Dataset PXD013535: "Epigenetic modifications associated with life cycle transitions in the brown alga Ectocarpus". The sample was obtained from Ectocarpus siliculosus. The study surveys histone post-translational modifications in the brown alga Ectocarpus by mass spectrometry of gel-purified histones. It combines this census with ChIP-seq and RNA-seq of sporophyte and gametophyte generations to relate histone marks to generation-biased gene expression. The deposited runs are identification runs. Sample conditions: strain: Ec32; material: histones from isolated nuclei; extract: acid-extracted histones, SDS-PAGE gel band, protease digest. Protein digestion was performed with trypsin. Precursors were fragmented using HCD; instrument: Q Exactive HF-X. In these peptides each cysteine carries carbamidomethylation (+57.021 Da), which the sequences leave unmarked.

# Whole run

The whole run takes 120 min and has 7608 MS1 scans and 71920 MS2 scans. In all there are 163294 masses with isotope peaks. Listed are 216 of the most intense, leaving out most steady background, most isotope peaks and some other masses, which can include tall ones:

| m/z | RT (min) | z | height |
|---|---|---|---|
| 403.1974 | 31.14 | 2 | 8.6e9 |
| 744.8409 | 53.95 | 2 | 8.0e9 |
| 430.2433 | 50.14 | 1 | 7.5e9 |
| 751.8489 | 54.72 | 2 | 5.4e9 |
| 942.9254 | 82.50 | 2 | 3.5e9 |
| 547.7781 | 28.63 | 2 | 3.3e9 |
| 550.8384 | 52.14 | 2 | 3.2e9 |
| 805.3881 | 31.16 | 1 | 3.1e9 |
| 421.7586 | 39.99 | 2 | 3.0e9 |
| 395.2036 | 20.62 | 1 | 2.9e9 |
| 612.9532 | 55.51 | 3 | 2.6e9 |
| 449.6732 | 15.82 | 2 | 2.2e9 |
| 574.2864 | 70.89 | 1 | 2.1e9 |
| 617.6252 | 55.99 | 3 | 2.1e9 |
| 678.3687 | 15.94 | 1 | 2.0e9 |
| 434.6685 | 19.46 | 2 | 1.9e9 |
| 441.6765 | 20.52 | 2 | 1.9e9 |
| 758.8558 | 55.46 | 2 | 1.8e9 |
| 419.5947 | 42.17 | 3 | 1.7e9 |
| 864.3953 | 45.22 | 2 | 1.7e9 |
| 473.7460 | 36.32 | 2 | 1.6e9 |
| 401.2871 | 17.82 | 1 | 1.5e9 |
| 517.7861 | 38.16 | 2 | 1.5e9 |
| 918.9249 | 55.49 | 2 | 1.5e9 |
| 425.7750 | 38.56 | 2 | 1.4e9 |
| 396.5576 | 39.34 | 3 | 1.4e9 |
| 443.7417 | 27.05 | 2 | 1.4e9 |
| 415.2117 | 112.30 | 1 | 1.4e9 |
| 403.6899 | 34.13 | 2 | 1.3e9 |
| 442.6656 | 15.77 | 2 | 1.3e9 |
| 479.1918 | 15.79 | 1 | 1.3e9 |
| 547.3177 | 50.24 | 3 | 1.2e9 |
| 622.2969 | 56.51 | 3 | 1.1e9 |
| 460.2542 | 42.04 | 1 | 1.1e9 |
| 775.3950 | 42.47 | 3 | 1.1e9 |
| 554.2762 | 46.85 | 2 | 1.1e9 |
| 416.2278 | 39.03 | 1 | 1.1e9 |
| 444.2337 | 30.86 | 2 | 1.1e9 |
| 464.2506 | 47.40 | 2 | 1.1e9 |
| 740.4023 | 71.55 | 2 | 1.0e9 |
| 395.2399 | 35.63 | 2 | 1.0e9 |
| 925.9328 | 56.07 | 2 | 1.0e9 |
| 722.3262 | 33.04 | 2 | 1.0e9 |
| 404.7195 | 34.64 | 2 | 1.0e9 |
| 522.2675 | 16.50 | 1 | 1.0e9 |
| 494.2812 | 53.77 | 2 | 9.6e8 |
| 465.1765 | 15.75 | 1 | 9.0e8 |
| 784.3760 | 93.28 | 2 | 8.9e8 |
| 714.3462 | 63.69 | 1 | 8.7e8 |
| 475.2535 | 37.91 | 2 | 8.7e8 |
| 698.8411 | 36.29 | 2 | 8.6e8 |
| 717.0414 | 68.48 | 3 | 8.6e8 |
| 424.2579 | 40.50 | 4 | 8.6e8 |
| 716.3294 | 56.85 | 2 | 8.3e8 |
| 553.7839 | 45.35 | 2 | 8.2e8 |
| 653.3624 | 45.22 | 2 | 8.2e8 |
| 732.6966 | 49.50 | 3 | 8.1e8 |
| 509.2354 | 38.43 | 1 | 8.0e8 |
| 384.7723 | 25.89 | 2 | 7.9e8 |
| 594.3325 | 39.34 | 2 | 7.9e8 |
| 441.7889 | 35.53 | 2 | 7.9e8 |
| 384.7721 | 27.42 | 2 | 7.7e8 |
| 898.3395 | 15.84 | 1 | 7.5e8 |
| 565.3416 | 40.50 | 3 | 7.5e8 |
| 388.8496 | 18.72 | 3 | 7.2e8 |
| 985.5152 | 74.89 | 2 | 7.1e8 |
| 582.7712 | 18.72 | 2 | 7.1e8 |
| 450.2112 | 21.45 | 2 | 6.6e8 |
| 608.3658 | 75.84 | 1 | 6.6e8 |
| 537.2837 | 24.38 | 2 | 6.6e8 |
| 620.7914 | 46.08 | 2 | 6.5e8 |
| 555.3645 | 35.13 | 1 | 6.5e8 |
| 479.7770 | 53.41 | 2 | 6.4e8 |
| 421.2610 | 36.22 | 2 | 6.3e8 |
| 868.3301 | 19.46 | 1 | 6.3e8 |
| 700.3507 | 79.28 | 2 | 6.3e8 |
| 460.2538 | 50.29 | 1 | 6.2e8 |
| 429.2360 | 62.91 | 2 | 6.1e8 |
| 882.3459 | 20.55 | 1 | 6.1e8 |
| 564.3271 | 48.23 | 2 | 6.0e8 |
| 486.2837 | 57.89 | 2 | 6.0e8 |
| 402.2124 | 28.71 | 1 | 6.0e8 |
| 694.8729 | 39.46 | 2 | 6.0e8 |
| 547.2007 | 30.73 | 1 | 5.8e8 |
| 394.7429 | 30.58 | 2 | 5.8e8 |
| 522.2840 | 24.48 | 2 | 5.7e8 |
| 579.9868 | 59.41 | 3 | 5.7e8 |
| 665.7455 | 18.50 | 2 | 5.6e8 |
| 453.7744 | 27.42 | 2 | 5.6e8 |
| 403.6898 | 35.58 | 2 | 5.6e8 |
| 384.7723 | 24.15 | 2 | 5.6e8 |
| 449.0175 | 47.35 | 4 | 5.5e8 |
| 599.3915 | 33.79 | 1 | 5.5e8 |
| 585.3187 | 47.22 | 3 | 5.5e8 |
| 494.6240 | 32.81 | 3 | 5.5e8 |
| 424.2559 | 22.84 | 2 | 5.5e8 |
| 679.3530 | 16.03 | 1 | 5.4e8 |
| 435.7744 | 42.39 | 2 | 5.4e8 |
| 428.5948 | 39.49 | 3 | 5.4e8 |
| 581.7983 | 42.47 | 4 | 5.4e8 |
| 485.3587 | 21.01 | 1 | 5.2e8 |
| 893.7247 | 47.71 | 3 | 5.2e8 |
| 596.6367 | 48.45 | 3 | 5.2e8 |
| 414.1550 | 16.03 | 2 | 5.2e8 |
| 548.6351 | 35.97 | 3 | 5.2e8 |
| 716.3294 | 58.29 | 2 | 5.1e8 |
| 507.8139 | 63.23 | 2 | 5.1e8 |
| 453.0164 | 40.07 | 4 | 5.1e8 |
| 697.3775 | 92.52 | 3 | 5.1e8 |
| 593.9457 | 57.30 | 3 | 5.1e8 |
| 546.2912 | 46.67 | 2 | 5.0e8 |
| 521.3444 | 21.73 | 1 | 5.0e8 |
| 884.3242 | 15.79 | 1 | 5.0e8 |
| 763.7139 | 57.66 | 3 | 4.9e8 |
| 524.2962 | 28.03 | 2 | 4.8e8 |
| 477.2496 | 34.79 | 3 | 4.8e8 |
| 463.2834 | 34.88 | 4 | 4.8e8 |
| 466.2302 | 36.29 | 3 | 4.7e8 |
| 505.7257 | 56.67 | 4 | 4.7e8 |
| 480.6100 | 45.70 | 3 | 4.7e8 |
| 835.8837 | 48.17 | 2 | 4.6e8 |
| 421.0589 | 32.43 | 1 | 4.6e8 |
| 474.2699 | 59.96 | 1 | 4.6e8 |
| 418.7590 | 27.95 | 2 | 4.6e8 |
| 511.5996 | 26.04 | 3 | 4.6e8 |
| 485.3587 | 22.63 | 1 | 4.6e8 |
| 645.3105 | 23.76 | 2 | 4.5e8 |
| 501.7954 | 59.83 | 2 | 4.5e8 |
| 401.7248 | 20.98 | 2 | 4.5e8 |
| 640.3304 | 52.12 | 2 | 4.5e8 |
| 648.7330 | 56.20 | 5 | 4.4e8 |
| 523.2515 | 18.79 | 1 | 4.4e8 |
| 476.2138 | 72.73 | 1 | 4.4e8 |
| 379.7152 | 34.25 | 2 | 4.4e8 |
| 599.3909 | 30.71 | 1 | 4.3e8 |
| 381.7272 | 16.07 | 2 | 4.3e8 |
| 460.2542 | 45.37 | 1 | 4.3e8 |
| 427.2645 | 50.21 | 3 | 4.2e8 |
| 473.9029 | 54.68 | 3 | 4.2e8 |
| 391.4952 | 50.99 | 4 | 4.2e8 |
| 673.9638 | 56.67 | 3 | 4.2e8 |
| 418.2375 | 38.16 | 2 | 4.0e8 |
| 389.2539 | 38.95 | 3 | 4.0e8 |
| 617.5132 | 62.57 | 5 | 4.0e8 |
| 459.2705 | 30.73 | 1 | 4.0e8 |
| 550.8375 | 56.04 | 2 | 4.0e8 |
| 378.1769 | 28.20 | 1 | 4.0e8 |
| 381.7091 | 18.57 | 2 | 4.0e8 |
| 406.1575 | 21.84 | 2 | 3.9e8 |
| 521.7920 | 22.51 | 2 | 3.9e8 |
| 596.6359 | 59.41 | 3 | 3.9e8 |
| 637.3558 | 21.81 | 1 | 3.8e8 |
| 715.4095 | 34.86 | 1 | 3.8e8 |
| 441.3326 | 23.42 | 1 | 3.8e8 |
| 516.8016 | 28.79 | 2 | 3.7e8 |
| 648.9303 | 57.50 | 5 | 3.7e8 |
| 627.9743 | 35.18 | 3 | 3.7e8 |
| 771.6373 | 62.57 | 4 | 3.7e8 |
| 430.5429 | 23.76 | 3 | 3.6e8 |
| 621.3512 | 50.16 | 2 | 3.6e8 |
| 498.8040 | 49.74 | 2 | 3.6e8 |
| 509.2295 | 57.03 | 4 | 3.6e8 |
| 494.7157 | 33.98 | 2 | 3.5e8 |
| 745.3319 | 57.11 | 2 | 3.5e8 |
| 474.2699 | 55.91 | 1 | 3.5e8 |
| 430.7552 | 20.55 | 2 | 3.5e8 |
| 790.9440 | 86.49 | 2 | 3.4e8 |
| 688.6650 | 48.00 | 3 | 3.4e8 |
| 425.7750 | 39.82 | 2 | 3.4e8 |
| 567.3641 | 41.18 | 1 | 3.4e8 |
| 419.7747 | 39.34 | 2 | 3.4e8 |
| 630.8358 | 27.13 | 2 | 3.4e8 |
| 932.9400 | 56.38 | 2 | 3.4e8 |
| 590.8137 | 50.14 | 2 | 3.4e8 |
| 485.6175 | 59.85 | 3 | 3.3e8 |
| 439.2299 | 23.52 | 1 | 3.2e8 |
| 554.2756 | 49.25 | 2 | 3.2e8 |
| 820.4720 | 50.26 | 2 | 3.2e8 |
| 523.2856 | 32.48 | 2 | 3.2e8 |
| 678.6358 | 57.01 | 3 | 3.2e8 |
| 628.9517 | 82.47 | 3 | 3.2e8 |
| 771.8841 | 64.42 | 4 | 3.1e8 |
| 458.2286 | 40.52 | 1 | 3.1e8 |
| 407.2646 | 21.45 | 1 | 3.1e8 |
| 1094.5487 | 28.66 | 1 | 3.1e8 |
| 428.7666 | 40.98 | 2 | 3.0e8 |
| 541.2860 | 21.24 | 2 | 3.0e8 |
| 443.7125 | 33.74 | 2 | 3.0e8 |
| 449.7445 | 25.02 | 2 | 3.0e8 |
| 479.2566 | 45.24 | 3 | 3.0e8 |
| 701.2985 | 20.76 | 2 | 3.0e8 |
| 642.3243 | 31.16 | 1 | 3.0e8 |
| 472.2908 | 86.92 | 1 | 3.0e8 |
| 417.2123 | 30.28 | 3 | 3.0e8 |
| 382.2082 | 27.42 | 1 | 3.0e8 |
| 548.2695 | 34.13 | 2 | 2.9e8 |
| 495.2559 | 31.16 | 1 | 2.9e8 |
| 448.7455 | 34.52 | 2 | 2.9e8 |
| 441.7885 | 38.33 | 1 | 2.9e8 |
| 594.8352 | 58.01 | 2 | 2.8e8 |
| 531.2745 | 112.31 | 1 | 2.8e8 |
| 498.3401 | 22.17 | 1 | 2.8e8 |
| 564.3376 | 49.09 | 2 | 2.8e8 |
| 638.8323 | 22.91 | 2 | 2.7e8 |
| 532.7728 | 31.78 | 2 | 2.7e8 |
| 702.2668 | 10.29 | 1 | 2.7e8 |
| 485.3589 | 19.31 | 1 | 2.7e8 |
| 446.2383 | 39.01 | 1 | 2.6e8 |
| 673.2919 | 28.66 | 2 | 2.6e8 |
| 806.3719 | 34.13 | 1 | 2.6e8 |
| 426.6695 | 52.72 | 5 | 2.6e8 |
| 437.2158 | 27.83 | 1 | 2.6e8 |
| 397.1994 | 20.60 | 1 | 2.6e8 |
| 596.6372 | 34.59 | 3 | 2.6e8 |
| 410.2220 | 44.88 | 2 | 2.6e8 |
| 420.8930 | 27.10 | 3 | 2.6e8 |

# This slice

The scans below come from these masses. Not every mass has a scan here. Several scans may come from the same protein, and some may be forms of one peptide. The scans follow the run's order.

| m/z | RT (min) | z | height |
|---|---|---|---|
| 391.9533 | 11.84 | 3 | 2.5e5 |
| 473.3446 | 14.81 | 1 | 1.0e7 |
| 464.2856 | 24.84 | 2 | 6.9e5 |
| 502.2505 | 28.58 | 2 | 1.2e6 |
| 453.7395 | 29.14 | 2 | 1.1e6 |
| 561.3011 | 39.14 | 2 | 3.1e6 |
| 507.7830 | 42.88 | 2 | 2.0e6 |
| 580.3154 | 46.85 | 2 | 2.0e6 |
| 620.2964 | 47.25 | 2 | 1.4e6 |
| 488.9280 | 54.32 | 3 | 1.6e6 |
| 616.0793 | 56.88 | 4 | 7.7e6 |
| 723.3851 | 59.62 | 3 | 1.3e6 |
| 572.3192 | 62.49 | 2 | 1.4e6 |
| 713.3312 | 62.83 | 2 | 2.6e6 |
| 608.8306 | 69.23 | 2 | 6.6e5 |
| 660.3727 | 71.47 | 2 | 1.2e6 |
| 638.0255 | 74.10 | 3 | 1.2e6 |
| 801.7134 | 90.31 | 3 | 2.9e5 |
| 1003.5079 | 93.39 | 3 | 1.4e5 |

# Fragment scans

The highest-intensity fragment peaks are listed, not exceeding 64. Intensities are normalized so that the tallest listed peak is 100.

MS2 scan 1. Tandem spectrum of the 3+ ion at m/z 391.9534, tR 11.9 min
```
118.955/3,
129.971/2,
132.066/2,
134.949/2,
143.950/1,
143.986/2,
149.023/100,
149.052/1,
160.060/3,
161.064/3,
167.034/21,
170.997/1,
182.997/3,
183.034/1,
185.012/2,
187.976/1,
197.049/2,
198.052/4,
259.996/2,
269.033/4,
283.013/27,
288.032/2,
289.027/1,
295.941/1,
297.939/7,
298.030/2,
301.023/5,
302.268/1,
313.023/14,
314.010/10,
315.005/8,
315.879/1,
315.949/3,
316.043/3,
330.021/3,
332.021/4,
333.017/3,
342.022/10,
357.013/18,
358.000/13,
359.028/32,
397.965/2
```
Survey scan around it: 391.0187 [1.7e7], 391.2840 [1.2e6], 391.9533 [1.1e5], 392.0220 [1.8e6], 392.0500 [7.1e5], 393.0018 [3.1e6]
What it could be: unassigned

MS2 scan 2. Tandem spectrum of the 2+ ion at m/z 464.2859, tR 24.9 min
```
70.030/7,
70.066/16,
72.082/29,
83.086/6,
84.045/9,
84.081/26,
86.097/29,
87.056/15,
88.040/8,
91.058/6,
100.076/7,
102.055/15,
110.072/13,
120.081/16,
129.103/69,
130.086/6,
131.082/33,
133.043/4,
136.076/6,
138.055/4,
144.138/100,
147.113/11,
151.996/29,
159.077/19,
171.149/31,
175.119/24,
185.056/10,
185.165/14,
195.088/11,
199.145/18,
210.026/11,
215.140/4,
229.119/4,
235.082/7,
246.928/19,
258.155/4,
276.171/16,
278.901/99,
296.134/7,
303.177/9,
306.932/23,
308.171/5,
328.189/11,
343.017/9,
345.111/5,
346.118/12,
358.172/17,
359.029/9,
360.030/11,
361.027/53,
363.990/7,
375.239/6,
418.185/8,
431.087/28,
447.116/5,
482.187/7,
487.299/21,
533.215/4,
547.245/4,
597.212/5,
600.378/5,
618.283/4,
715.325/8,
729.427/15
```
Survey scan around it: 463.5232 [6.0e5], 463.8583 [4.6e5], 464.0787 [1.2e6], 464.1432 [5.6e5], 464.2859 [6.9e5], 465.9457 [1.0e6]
What it could be:
#1 VVEIIQAR (0.95)
Fragment assignments: 72.082 V immonium, 84.045 E-H2O immonium, 86.097 L/I immonium, 102.055 E immonium, 171.149 a2, 175.119 y1, 199.145 b2, 328.189 b3, 487.299 y4, 600.378 y5, 729.427 y6

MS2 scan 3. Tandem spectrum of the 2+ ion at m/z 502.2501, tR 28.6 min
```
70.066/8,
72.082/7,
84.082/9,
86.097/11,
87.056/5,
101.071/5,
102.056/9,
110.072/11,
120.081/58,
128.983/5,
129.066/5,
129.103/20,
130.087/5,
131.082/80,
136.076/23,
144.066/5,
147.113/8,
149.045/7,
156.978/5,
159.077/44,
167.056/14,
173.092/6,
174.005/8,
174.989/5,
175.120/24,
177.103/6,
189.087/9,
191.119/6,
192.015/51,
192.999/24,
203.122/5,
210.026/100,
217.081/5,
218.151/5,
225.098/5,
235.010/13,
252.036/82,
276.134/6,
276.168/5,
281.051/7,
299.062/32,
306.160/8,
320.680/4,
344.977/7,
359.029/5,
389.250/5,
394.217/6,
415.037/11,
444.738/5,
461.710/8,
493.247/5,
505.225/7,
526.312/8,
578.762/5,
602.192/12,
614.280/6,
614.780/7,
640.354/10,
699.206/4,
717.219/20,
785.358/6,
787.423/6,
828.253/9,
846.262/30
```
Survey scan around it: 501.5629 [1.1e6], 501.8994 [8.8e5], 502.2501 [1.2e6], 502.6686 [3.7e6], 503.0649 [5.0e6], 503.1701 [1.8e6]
What it could be:
#1 DTFNHLTR (0.95)
Fragment assignments: 86.097 L/I immonium, 87.056 N immonium, 110.072 H immonium, 120.081 F immonium, 175.120 y1, 189.087 a2, 217.081 b2, 276.168 y2, 320.680 y5++, 389.250 y3, 394.217 y6++, 444.738 y7++, 493.247 precursor-H2O++, 526.312 y4, 640.354 y5, 787.423 y6

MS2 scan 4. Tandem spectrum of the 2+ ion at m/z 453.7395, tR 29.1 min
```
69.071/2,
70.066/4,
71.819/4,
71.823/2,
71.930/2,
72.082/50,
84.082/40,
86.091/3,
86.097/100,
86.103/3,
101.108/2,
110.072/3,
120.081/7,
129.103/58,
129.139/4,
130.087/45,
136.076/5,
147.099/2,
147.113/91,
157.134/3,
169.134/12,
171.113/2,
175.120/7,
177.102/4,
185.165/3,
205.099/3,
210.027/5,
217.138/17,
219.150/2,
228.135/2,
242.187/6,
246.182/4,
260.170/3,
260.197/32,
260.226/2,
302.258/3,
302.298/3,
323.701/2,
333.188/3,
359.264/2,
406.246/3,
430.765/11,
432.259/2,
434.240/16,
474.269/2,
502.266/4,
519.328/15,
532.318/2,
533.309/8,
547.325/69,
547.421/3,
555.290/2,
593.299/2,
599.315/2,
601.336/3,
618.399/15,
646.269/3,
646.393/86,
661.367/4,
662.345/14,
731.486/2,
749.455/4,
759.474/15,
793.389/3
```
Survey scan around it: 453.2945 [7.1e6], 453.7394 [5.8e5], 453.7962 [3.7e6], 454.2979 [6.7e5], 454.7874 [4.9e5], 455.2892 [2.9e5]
What it could be:
#1 IMETVASR (0.85)
Fragment assignments: 72.082 V immonium, 86.097 L/I immonium, 175.120 y1, 217.138 a2, 333.188 y3, 432.259 y4, 533.309 y5, 662.345 y6, 793.389 y7

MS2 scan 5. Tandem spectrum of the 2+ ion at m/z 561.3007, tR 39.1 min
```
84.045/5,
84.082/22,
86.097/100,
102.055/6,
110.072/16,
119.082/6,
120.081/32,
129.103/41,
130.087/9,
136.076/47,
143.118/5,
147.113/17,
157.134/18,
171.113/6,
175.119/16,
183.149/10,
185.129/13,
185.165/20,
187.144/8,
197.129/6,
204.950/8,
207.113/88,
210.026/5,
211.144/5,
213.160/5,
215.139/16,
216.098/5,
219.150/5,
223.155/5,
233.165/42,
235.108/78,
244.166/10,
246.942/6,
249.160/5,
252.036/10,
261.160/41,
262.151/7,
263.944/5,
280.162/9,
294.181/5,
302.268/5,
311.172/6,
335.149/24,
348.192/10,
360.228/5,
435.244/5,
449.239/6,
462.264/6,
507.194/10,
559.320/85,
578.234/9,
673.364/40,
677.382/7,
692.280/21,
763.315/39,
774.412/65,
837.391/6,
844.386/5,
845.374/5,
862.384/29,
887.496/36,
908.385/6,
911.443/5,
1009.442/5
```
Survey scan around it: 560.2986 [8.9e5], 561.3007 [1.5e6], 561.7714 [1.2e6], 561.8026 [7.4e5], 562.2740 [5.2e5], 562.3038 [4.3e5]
What it could be:
#1 AYLTNPTVSR (0.99)
Fragment assignments: 86.097 L/I immonium, 136.076 Y immonium, 175.119 y1, 187.144 int(LT-CO), 197.129 int(LT-H2O), 207.113 a2, 215.139 int(LT), 216.098 int(TN), 235.108 b2, 262.151 y2, 280.162 y5++, 348.192 b3, 435.244 y8-H2O++, 449.239 b4, 462.264 y4, 559.320 y5, 673.364 y6, 774.412 y7, 887.496 y8
Apparently also in the isolation window: LFVANAGDCR (2+, m/z 561.77): 261.160 b2, 335.149 y2, 360.228 b3, 578.234 y5, 692.280 y6, 763.315 y7, 862.384 y8

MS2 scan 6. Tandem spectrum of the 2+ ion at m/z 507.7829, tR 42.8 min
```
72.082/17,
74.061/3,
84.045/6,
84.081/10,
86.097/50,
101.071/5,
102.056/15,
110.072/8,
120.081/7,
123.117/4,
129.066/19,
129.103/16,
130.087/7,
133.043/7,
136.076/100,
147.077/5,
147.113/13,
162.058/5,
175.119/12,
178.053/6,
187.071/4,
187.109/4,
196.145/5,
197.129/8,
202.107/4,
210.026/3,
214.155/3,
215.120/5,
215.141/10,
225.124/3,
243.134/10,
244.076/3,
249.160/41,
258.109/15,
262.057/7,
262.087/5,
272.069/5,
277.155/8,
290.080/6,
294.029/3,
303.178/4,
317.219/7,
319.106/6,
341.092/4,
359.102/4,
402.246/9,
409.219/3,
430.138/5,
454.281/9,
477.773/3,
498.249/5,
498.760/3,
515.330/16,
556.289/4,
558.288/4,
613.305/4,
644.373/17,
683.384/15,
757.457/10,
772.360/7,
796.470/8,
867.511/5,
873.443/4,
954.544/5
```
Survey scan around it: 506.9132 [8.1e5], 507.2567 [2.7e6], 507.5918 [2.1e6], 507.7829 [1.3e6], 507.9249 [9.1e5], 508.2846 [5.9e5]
What it could be:
#1 AGELEIVQR (0.99)
Fragment assignments: 72.082 V immonium, 84.045 E-H2O immonium, 86.097 L/I immonium, 101.071 a2, 102.056 E immonium, 129.066 b2, 175.119 y1, 258.109 b3, 303.178 y2, 402.246 y3, 515.330 y4, 644.373 y5, 757.457 y6
Apparently also in the isolation window: YLECSALTQHGLK (3+, m/z 507.26): 147.113 y1, 277.155 b2, 317.219 y3, 454.281 y4, 683.384 y6, 796.470 y7, 867.511 y8, 954.544 y9

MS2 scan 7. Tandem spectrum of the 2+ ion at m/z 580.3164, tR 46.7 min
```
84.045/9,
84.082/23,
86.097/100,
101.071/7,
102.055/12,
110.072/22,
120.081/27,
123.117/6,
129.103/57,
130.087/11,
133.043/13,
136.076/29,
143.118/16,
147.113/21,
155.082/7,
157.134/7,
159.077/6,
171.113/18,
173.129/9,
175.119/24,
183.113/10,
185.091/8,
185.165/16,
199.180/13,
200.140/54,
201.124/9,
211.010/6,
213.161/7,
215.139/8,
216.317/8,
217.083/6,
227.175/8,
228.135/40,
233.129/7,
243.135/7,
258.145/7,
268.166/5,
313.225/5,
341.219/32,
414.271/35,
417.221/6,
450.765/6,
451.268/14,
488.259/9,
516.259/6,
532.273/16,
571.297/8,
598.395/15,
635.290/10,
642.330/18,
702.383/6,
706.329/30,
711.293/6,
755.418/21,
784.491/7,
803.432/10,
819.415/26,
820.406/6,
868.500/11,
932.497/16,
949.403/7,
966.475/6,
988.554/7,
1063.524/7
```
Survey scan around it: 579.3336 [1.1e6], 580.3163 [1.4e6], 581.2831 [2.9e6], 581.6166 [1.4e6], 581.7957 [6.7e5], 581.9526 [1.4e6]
What it could be:
#1 NLLLAM[Oxidation]AGNAR (0.99)
Fragment assignments: 86.097 L/I immonium, 175.119 y1, 200.140 a2, 228.135 b2, 313.225 a3, 341.219 b3, 417.221 y4, 488.259 y5, 571.297 y6-CH4SO, 635.290 y6, 642.330 y7-CH4SO, 706.329 y7, 755.418 y8-CH4SO, 819.415 y8, 868.500 y9-CH4SO, 932.497 y9

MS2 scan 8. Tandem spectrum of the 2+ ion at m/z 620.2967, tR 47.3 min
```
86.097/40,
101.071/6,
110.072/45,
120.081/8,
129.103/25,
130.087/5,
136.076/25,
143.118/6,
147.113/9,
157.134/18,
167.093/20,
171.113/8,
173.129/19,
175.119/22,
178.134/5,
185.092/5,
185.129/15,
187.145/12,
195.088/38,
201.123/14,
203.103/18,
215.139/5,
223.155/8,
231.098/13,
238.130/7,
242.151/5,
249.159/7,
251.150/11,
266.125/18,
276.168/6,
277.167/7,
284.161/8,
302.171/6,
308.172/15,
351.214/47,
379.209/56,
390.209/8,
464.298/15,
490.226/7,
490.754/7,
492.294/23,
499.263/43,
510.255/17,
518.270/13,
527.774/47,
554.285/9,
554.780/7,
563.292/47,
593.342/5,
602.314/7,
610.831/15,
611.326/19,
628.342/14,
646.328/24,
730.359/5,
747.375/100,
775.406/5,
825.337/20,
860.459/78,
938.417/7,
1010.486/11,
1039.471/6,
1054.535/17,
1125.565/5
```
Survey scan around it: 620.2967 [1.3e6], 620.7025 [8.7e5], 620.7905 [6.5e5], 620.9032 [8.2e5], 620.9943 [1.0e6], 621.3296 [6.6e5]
What it could be:
#1 SLTLGYDGEER (0.90)
Fragment assignments: 86.097 L/I immonium, 136.076 Y immonium, 173.129 a2, 175.119 y1, 201.123 b2, 284.161 b3-H2O, 302.171 b3, 490.226 y4, 825.337 y7, 938.417 y8, 1039.471 y9

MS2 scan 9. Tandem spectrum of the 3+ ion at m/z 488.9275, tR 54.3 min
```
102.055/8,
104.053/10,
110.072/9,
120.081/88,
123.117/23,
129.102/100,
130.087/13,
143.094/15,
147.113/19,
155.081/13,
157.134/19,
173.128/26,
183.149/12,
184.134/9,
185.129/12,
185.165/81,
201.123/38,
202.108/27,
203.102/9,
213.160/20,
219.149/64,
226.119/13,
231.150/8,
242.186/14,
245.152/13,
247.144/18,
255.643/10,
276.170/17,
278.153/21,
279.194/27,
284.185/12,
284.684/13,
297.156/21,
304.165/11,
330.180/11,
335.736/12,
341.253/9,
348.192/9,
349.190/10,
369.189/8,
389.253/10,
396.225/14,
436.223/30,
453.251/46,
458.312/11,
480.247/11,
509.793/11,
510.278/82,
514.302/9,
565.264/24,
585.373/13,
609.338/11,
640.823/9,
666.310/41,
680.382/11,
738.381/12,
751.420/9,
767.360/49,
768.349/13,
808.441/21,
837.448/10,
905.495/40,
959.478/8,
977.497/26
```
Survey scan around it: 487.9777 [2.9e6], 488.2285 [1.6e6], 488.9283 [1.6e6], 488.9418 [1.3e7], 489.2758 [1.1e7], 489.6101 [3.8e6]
What it could be:
#1 LADAEKVIDAYTR (0.55)
Fragment assignments: 102.055 E immonium, 157.134 a2, 185.129 b2, 276.170 y2, 640.823 y11++, 738.381 y6, 837.448 y7
Apparently also in the isolation window: FVTVLPGAAVPHTR (3+, m/z 488.95): 247.144 b2, 348.192 b3, 510.278 y4, 680.382 y6, 751.420 y7, 808.441 y8, 905.495 y9

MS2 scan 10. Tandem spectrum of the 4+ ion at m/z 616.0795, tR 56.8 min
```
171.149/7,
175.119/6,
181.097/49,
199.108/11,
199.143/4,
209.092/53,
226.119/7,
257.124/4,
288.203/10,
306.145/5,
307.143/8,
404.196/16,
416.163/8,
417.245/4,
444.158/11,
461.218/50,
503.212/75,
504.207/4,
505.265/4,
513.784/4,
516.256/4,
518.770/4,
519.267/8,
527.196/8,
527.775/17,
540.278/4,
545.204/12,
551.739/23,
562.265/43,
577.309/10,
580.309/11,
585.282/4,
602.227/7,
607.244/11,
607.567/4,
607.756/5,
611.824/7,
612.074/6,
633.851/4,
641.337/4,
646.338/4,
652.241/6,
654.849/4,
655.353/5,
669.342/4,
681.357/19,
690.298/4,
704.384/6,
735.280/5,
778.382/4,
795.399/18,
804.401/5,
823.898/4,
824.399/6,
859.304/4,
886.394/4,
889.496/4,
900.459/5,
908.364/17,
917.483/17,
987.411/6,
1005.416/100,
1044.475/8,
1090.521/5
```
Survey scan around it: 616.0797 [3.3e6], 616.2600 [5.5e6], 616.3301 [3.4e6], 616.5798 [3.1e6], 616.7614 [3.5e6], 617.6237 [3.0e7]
What it could be: not identified

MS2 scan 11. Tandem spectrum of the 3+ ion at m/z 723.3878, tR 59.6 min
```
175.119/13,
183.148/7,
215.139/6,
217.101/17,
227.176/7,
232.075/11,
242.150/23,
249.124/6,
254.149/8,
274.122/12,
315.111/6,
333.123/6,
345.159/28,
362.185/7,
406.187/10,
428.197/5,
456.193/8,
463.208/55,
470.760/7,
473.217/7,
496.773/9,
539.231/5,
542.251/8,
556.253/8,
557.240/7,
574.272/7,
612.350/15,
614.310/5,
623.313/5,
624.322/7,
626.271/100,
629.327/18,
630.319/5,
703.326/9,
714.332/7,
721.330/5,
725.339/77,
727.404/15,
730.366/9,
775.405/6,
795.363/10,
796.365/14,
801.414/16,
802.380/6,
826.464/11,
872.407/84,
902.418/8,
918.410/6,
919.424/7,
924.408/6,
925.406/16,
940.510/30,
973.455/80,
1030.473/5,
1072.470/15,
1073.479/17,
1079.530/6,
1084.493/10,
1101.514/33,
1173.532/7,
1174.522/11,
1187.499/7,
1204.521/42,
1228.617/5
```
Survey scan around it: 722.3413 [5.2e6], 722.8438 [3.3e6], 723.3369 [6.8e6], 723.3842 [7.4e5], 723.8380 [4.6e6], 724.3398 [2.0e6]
What it could be:
#1 KGEIDAIVTTAEPLTPQQEK (0.90)
Fragment assignments: 470.760 y8++, 614.310 b6, 629.327 y5, 727.404 b7, 730.366 y6, 826.464 b8, 940.510 y8

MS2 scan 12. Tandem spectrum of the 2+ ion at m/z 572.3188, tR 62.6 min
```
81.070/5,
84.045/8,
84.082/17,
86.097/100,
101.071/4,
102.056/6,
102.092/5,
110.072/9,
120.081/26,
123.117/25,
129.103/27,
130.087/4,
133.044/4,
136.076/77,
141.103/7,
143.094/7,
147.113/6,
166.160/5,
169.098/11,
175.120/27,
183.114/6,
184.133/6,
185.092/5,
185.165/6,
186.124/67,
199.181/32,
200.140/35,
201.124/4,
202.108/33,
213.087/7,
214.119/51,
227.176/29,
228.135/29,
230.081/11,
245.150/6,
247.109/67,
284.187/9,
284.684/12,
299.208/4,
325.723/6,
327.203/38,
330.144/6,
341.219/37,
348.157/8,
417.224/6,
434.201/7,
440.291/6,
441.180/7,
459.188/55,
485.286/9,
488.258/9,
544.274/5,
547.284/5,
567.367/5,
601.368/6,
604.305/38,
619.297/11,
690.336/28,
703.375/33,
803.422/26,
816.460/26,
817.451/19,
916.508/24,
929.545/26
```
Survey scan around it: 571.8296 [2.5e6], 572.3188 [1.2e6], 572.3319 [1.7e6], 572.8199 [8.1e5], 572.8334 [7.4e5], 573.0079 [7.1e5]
Against scan 7, this peptide measures about 16.00 Da lighter. Recurring here: scan 7's b2, b3, y1, y4 and y5. Shifted by that mass: scan 7's y6 to 619.297, y7 to 690.336, y8 to 803.422, y9 to 916.508.
What it could be:
#1 NLLLAMAGNAR (0.99)
Fragment assignments: 86.097 L/I immonium, 175.120 y1, 200.140 a2, 228.135 b2, 341.219 b3, 417.224 y4, 488.258 y5, 619.297 y6, 690.336 y7, 803.422 y8, 916.508 y9
Apparently also in the isolation window: NVLLVGLSGDR (2+, m/z 571.83): 214.119 b2, 327.203 b3, 434.201 y4, 440.291 b4, 547.284 y5, 604.305 y6, 703.375 y7, 816.460 y8, 929.545 y9

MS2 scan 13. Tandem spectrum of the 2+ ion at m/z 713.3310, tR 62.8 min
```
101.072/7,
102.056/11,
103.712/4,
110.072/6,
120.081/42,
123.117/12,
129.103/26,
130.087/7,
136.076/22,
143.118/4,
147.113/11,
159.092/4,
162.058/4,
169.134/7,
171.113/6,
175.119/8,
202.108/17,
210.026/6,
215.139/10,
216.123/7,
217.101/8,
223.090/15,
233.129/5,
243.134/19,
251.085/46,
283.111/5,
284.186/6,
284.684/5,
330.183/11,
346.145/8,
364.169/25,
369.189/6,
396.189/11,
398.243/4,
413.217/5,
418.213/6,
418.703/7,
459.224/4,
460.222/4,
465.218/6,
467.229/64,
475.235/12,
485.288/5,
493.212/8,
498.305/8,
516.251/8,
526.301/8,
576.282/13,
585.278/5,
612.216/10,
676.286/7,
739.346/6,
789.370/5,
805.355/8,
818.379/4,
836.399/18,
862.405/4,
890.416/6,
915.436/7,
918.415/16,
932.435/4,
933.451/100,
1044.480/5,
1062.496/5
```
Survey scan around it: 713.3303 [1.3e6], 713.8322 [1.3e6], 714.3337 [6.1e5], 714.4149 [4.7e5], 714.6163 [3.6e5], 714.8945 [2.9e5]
What it could be: unidentified

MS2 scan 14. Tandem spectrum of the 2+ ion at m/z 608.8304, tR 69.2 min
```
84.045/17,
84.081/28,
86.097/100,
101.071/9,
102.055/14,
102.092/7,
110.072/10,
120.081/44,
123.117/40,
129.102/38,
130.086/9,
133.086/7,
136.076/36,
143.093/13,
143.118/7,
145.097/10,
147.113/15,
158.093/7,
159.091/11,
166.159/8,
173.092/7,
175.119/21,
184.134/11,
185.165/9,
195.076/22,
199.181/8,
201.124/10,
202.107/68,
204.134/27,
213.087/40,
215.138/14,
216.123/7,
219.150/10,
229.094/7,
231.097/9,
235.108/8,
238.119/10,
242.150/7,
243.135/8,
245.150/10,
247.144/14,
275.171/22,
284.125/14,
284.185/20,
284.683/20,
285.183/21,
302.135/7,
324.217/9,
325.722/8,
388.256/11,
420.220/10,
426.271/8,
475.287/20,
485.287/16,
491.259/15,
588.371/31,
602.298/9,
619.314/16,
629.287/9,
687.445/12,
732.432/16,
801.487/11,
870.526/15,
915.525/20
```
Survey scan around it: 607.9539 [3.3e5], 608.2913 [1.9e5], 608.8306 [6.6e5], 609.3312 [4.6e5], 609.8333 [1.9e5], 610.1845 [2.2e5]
What it could be:
#1 [Acetyl]-STANNVLSLAGK (0.99)
Fragment assignments: 84.081 K-NH3 immonium, 86.097 L/I immonium, 102.055 a1, 129.102 y1-H2O, 130.086 y1-NH3, 147.113 y1, 204.134 y2, 213.087 b2-H2O, 231.097 b2, 242.150 int(LAG), 275.171 y3, 284.125 b3-H2O, 302.135 b3, 388.256 y4, 475.287 y5, 588.371 y6, 629.287 b6, 687.445 y7, 801.487 y8, 915.525 y9

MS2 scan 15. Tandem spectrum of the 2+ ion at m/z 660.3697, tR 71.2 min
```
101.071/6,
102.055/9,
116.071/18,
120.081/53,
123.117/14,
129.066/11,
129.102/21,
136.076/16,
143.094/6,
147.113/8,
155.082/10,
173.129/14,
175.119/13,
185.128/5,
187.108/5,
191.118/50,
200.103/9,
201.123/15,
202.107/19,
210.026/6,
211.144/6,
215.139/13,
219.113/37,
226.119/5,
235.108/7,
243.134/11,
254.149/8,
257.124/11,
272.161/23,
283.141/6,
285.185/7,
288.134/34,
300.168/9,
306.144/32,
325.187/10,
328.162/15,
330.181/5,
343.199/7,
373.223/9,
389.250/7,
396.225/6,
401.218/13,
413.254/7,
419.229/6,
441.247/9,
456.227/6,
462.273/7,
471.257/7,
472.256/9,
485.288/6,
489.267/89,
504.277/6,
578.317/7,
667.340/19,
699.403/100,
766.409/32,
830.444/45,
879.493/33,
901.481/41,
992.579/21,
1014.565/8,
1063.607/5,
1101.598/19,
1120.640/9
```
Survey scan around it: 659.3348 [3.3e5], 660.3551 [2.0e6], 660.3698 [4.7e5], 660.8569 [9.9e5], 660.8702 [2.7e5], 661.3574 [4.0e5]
What it could be:
#1 GAAGALLVYDITR (0.99)
Fragment assignments: 101.071 a2, 129.066 b2, 136.076 Y immonium, 175.119 y1, 200.103 b3, 257.124 b4, 300.168 a5, 328.162 b5, 389.250 y3, 441.247 b6, 504.277 y4, 667.340 y5, 766.409 y6, 879.493 y7, 992.579 y8, 1063.607 y9, 1120.640 y10
Apparently also in the isolation window: AFSLAMPLPSGTK (2+, m/z 660.35): 147.113 y1, 219.113 b2, 306.144 b3, 419.229 b4, 489.267 y5, 699.403 y7, 830.444 y8, 901.481 y9, 1014.565 y10, 1101.598 y11

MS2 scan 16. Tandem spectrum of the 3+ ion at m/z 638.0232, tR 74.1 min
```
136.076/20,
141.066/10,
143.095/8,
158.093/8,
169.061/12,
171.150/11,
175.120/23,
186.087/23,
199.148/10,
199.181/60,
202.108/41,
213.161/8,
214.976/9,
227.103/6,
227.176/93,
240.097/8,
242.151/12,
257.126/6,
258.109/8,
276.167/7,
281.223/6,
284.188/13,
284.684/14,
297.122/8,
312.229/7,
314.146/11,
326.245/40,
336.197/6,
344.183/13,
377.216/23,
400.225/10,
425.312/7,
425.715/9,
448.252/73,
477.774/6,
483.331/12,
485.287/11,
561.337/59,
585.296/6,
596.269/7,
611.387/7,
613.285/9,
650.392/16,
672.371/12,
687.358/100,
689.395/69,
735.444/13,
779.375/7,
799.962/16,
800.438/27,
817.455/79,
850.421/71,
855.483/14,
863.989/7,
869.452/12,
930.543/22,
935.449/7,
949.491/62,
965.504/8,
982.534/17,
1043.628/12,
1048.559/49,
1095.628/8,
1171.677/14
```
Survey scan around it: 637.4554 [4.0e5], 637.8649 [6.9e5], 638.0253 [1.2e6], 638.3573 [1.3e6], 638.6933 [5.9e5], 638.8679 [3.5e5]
What it could be:
#1 ANQEGIKQLLQQLATTR (0.99)
Fragment assignments: 158.093 a2, 169.061 b2-NH3, 175.120 y1, 186.087 b2, 240.097 int(QE-H2O), 242.151 int(QL), 257.126 int(QQ), 258.109 int(QE), 276.167 y2, 297.122 b3-NH3, 314.146 b3, 336.197 y6-H2O++, 377.216 y3, 400.225 y7-H2O++, 448.252 y4, 483.331 int(IKQL), 561.337 y5, 596.269 b6-NH3, 650.392 y11++, 672.371 y6-NH3, 689.395 y6, 735.444 y13++, 799.962 y14++, 800.438 y7-NH3, 817.455 y7, 855.483 y15-NH3++, 863.989 y15++, 869.452 b8, 930.543 y8, 965.504 b9-NH3, 982.534 b9, 1043.628 y9, 1095.628 b10, 1171.677 y10
Apparently also in the isolation window: LLVVYPWTQR (2+, m/z 637.87): 227.176 b2, 326.245 b3, 425.312 b4, 687.358 y5, 850.421 y6, 949.491 y7, 1048.559 y8

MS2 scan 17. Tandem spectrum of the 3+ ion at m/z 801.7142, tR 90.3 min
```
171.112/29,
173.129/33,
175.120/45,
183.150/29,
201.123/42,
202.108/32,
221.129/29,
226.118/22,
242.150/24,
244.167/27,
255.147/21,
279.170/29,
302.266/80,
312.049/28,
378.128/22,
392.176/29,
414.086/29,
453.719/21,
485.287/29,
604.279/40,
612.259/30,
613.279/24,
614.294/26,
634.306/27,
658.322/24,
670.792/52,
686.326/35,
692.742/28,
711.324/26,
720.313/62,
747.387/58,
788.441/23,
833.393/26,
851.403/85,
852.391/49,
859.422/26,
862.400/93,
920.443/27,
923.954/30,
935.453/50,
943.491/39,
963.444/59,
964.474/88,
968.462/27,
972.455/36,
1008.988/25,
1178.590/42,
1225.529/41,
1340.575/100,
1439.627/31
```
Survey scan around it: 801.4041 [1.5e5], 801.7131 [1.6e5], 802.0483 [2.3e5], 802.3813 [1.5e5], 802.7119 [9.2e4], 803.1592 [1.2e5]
What it could be:
#1 FSRDQLDTFDDVLGGAHSYFI (0.90)
Fragment assignments: 171.112 int(LG), 242.150 int(QL), 279.170 y2, 378.128 int(FDD), 604.279 b10-H2O++, 613.279 b10++, 634.306 b5, 670.792 b11++, 711.324 b12-H2O++, 720.313 b12++, 747.387 b6, 833.393 y8-H2O, 851.403 y8, 862.400 b7, 935.453 a8, 963.444 b8, 964.474 y9, 972.455 b18-H2O++, 1178.590 y11, 1225.529 b10, 1340.575 b11, 1439.627 b12

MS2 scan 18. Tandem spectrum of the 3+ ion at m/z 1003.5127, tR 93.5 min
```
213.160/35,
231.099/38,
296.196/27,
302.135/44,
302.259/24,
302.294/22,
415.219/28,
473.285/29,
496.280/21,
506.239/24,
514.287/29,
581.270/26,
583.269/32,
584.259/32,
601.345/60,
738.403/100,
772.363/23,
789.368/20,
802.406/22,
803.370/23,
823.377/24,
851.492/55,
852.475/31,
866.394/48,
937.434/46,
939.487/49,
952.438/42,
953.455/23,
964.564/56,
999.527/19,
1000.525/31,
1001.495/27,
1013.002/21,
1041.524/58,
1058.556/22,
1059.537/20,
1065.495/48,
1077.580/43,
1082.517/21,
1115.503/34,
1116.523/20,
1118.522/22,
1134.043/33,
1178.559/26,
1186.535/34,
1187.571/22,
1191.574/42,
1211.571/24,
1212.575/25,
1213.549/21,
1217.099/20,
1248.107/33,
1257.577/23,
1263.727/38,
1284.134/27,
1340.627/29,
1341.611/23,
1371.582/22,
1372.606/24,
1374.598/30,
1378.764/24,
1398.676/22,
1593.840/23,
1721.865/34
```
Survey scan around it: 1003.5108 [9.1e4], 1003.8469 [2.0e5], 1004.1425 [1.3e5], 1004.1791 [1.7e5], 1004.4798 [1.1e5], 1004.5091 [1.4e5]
What it could be:
#1 VLTEALDNAGM[Oxidation]GVEDVDWLLLHQANIR (0.99)
Fragment assignments: 213.160 b2, 296.196 b3-H2O, 302.135 int(TEA), 415.219 int(LTEA), 473.285 y4, 496.280 b5-H2O, 514.287 b5, 601.345 y5, 738.403 y6, 851.492 y7, 939.487 y16++, 964.564 y8, 1013.002 y17++, 1041.524 y18++, 1191.574 y21++, 1248.107 y22++, 1263.727 y10, 1378.764 y11, 1398.676 y25++, 1721.865 y14

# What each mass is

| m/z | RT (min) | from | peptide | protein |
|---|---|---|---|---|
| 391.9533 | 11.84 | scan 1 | not assigned | - |
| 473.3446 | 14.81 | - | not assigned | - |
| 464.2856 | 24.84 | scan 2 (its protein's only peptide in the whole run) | VVEIIQAR | Uncharacterized protein (D8LRH3) (rests on one peptide) |
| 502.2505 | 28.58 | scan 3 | DTFNHLTR | Rab2A |
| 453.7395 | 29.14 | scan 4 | IMETVASR | KAS |
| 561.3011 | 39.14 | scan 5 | AYLTNPTVSR | ATP synthase O subunit, mitochondrial (D7FJT6) |
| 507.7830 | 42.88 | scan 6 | AGELEIVQR | ATP synthase O subunit, mitochondrial (D7FJT6) |
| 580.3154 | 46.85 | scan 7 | NLLLAM[Oxidation]AGNAR | ATP synthase O subunit, mitochondrial (D7FJT6) |
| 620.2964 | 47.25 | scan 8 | SLTLGYDGEER | KAS |
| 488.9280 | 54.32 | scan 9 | LADAEKVIDAYTR (uncertain) | ATP synthase O subunit, mitochondrial (D7FJT6), if the peptide is right |
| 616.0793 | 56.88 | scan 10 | not assigned | - |
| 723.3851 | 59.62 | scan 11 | KGEIDAIVTTAEPLTPQQEK | ATP synthase O subunit, mitochondrial (D7FJT6) |
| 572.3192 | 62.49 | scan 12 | NLLLAMAGNAR | ATP synthase O subunit, mitochondrial (D7FJT6) |
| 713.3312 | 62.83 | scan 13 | not assigned | - |
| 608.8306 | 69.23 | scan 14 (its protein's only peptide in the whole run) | [Acetyl]-STANNVLSLAGK | mxcC (rests on one peptide) |
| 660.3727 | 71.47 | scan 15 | GAAGALLVYDITR | Rab2A |
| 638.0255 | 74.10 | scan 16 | ANQEGIKQLLQQLATTR | Prefoldin subunit, putative (D7FJG4) |
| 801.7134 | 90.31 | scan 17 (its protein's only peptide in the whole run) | FSRDQLDTFDDVLGGAHSYFI | Uncharacterized protein (D7G589) (rests on one peptide) |
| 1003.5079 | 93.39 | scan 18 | VLTEALDNAGM[Oxidation]GVEDVDWLLLHQANIR | KAS |

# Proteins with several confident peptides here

- Scans 3 and 15: 2 peptides of Rab2A, RAB family GTPase (Rab2A, D7FSF1). These scans cover residues 78-90 and 92-99 of its 208 residues.
- Scans 4, 8 and 18: 3 peptides of beta-ketoacyl-[acyl-carrier-protein] synthase III (KAS, D8LRQ3). These scans cover residues 262-272 and 306-340 of its 402 residues.
- Scans 5, 6, 7, 11 and 12: 4 peptides of ATP synthase O subunit, mitochondrial (Esi_0136_0068, D7FJT6). These scans cover residues 144-152, 169-178, 201-211 and 230-249 of its 309 residues. Scan 9 may belong here too.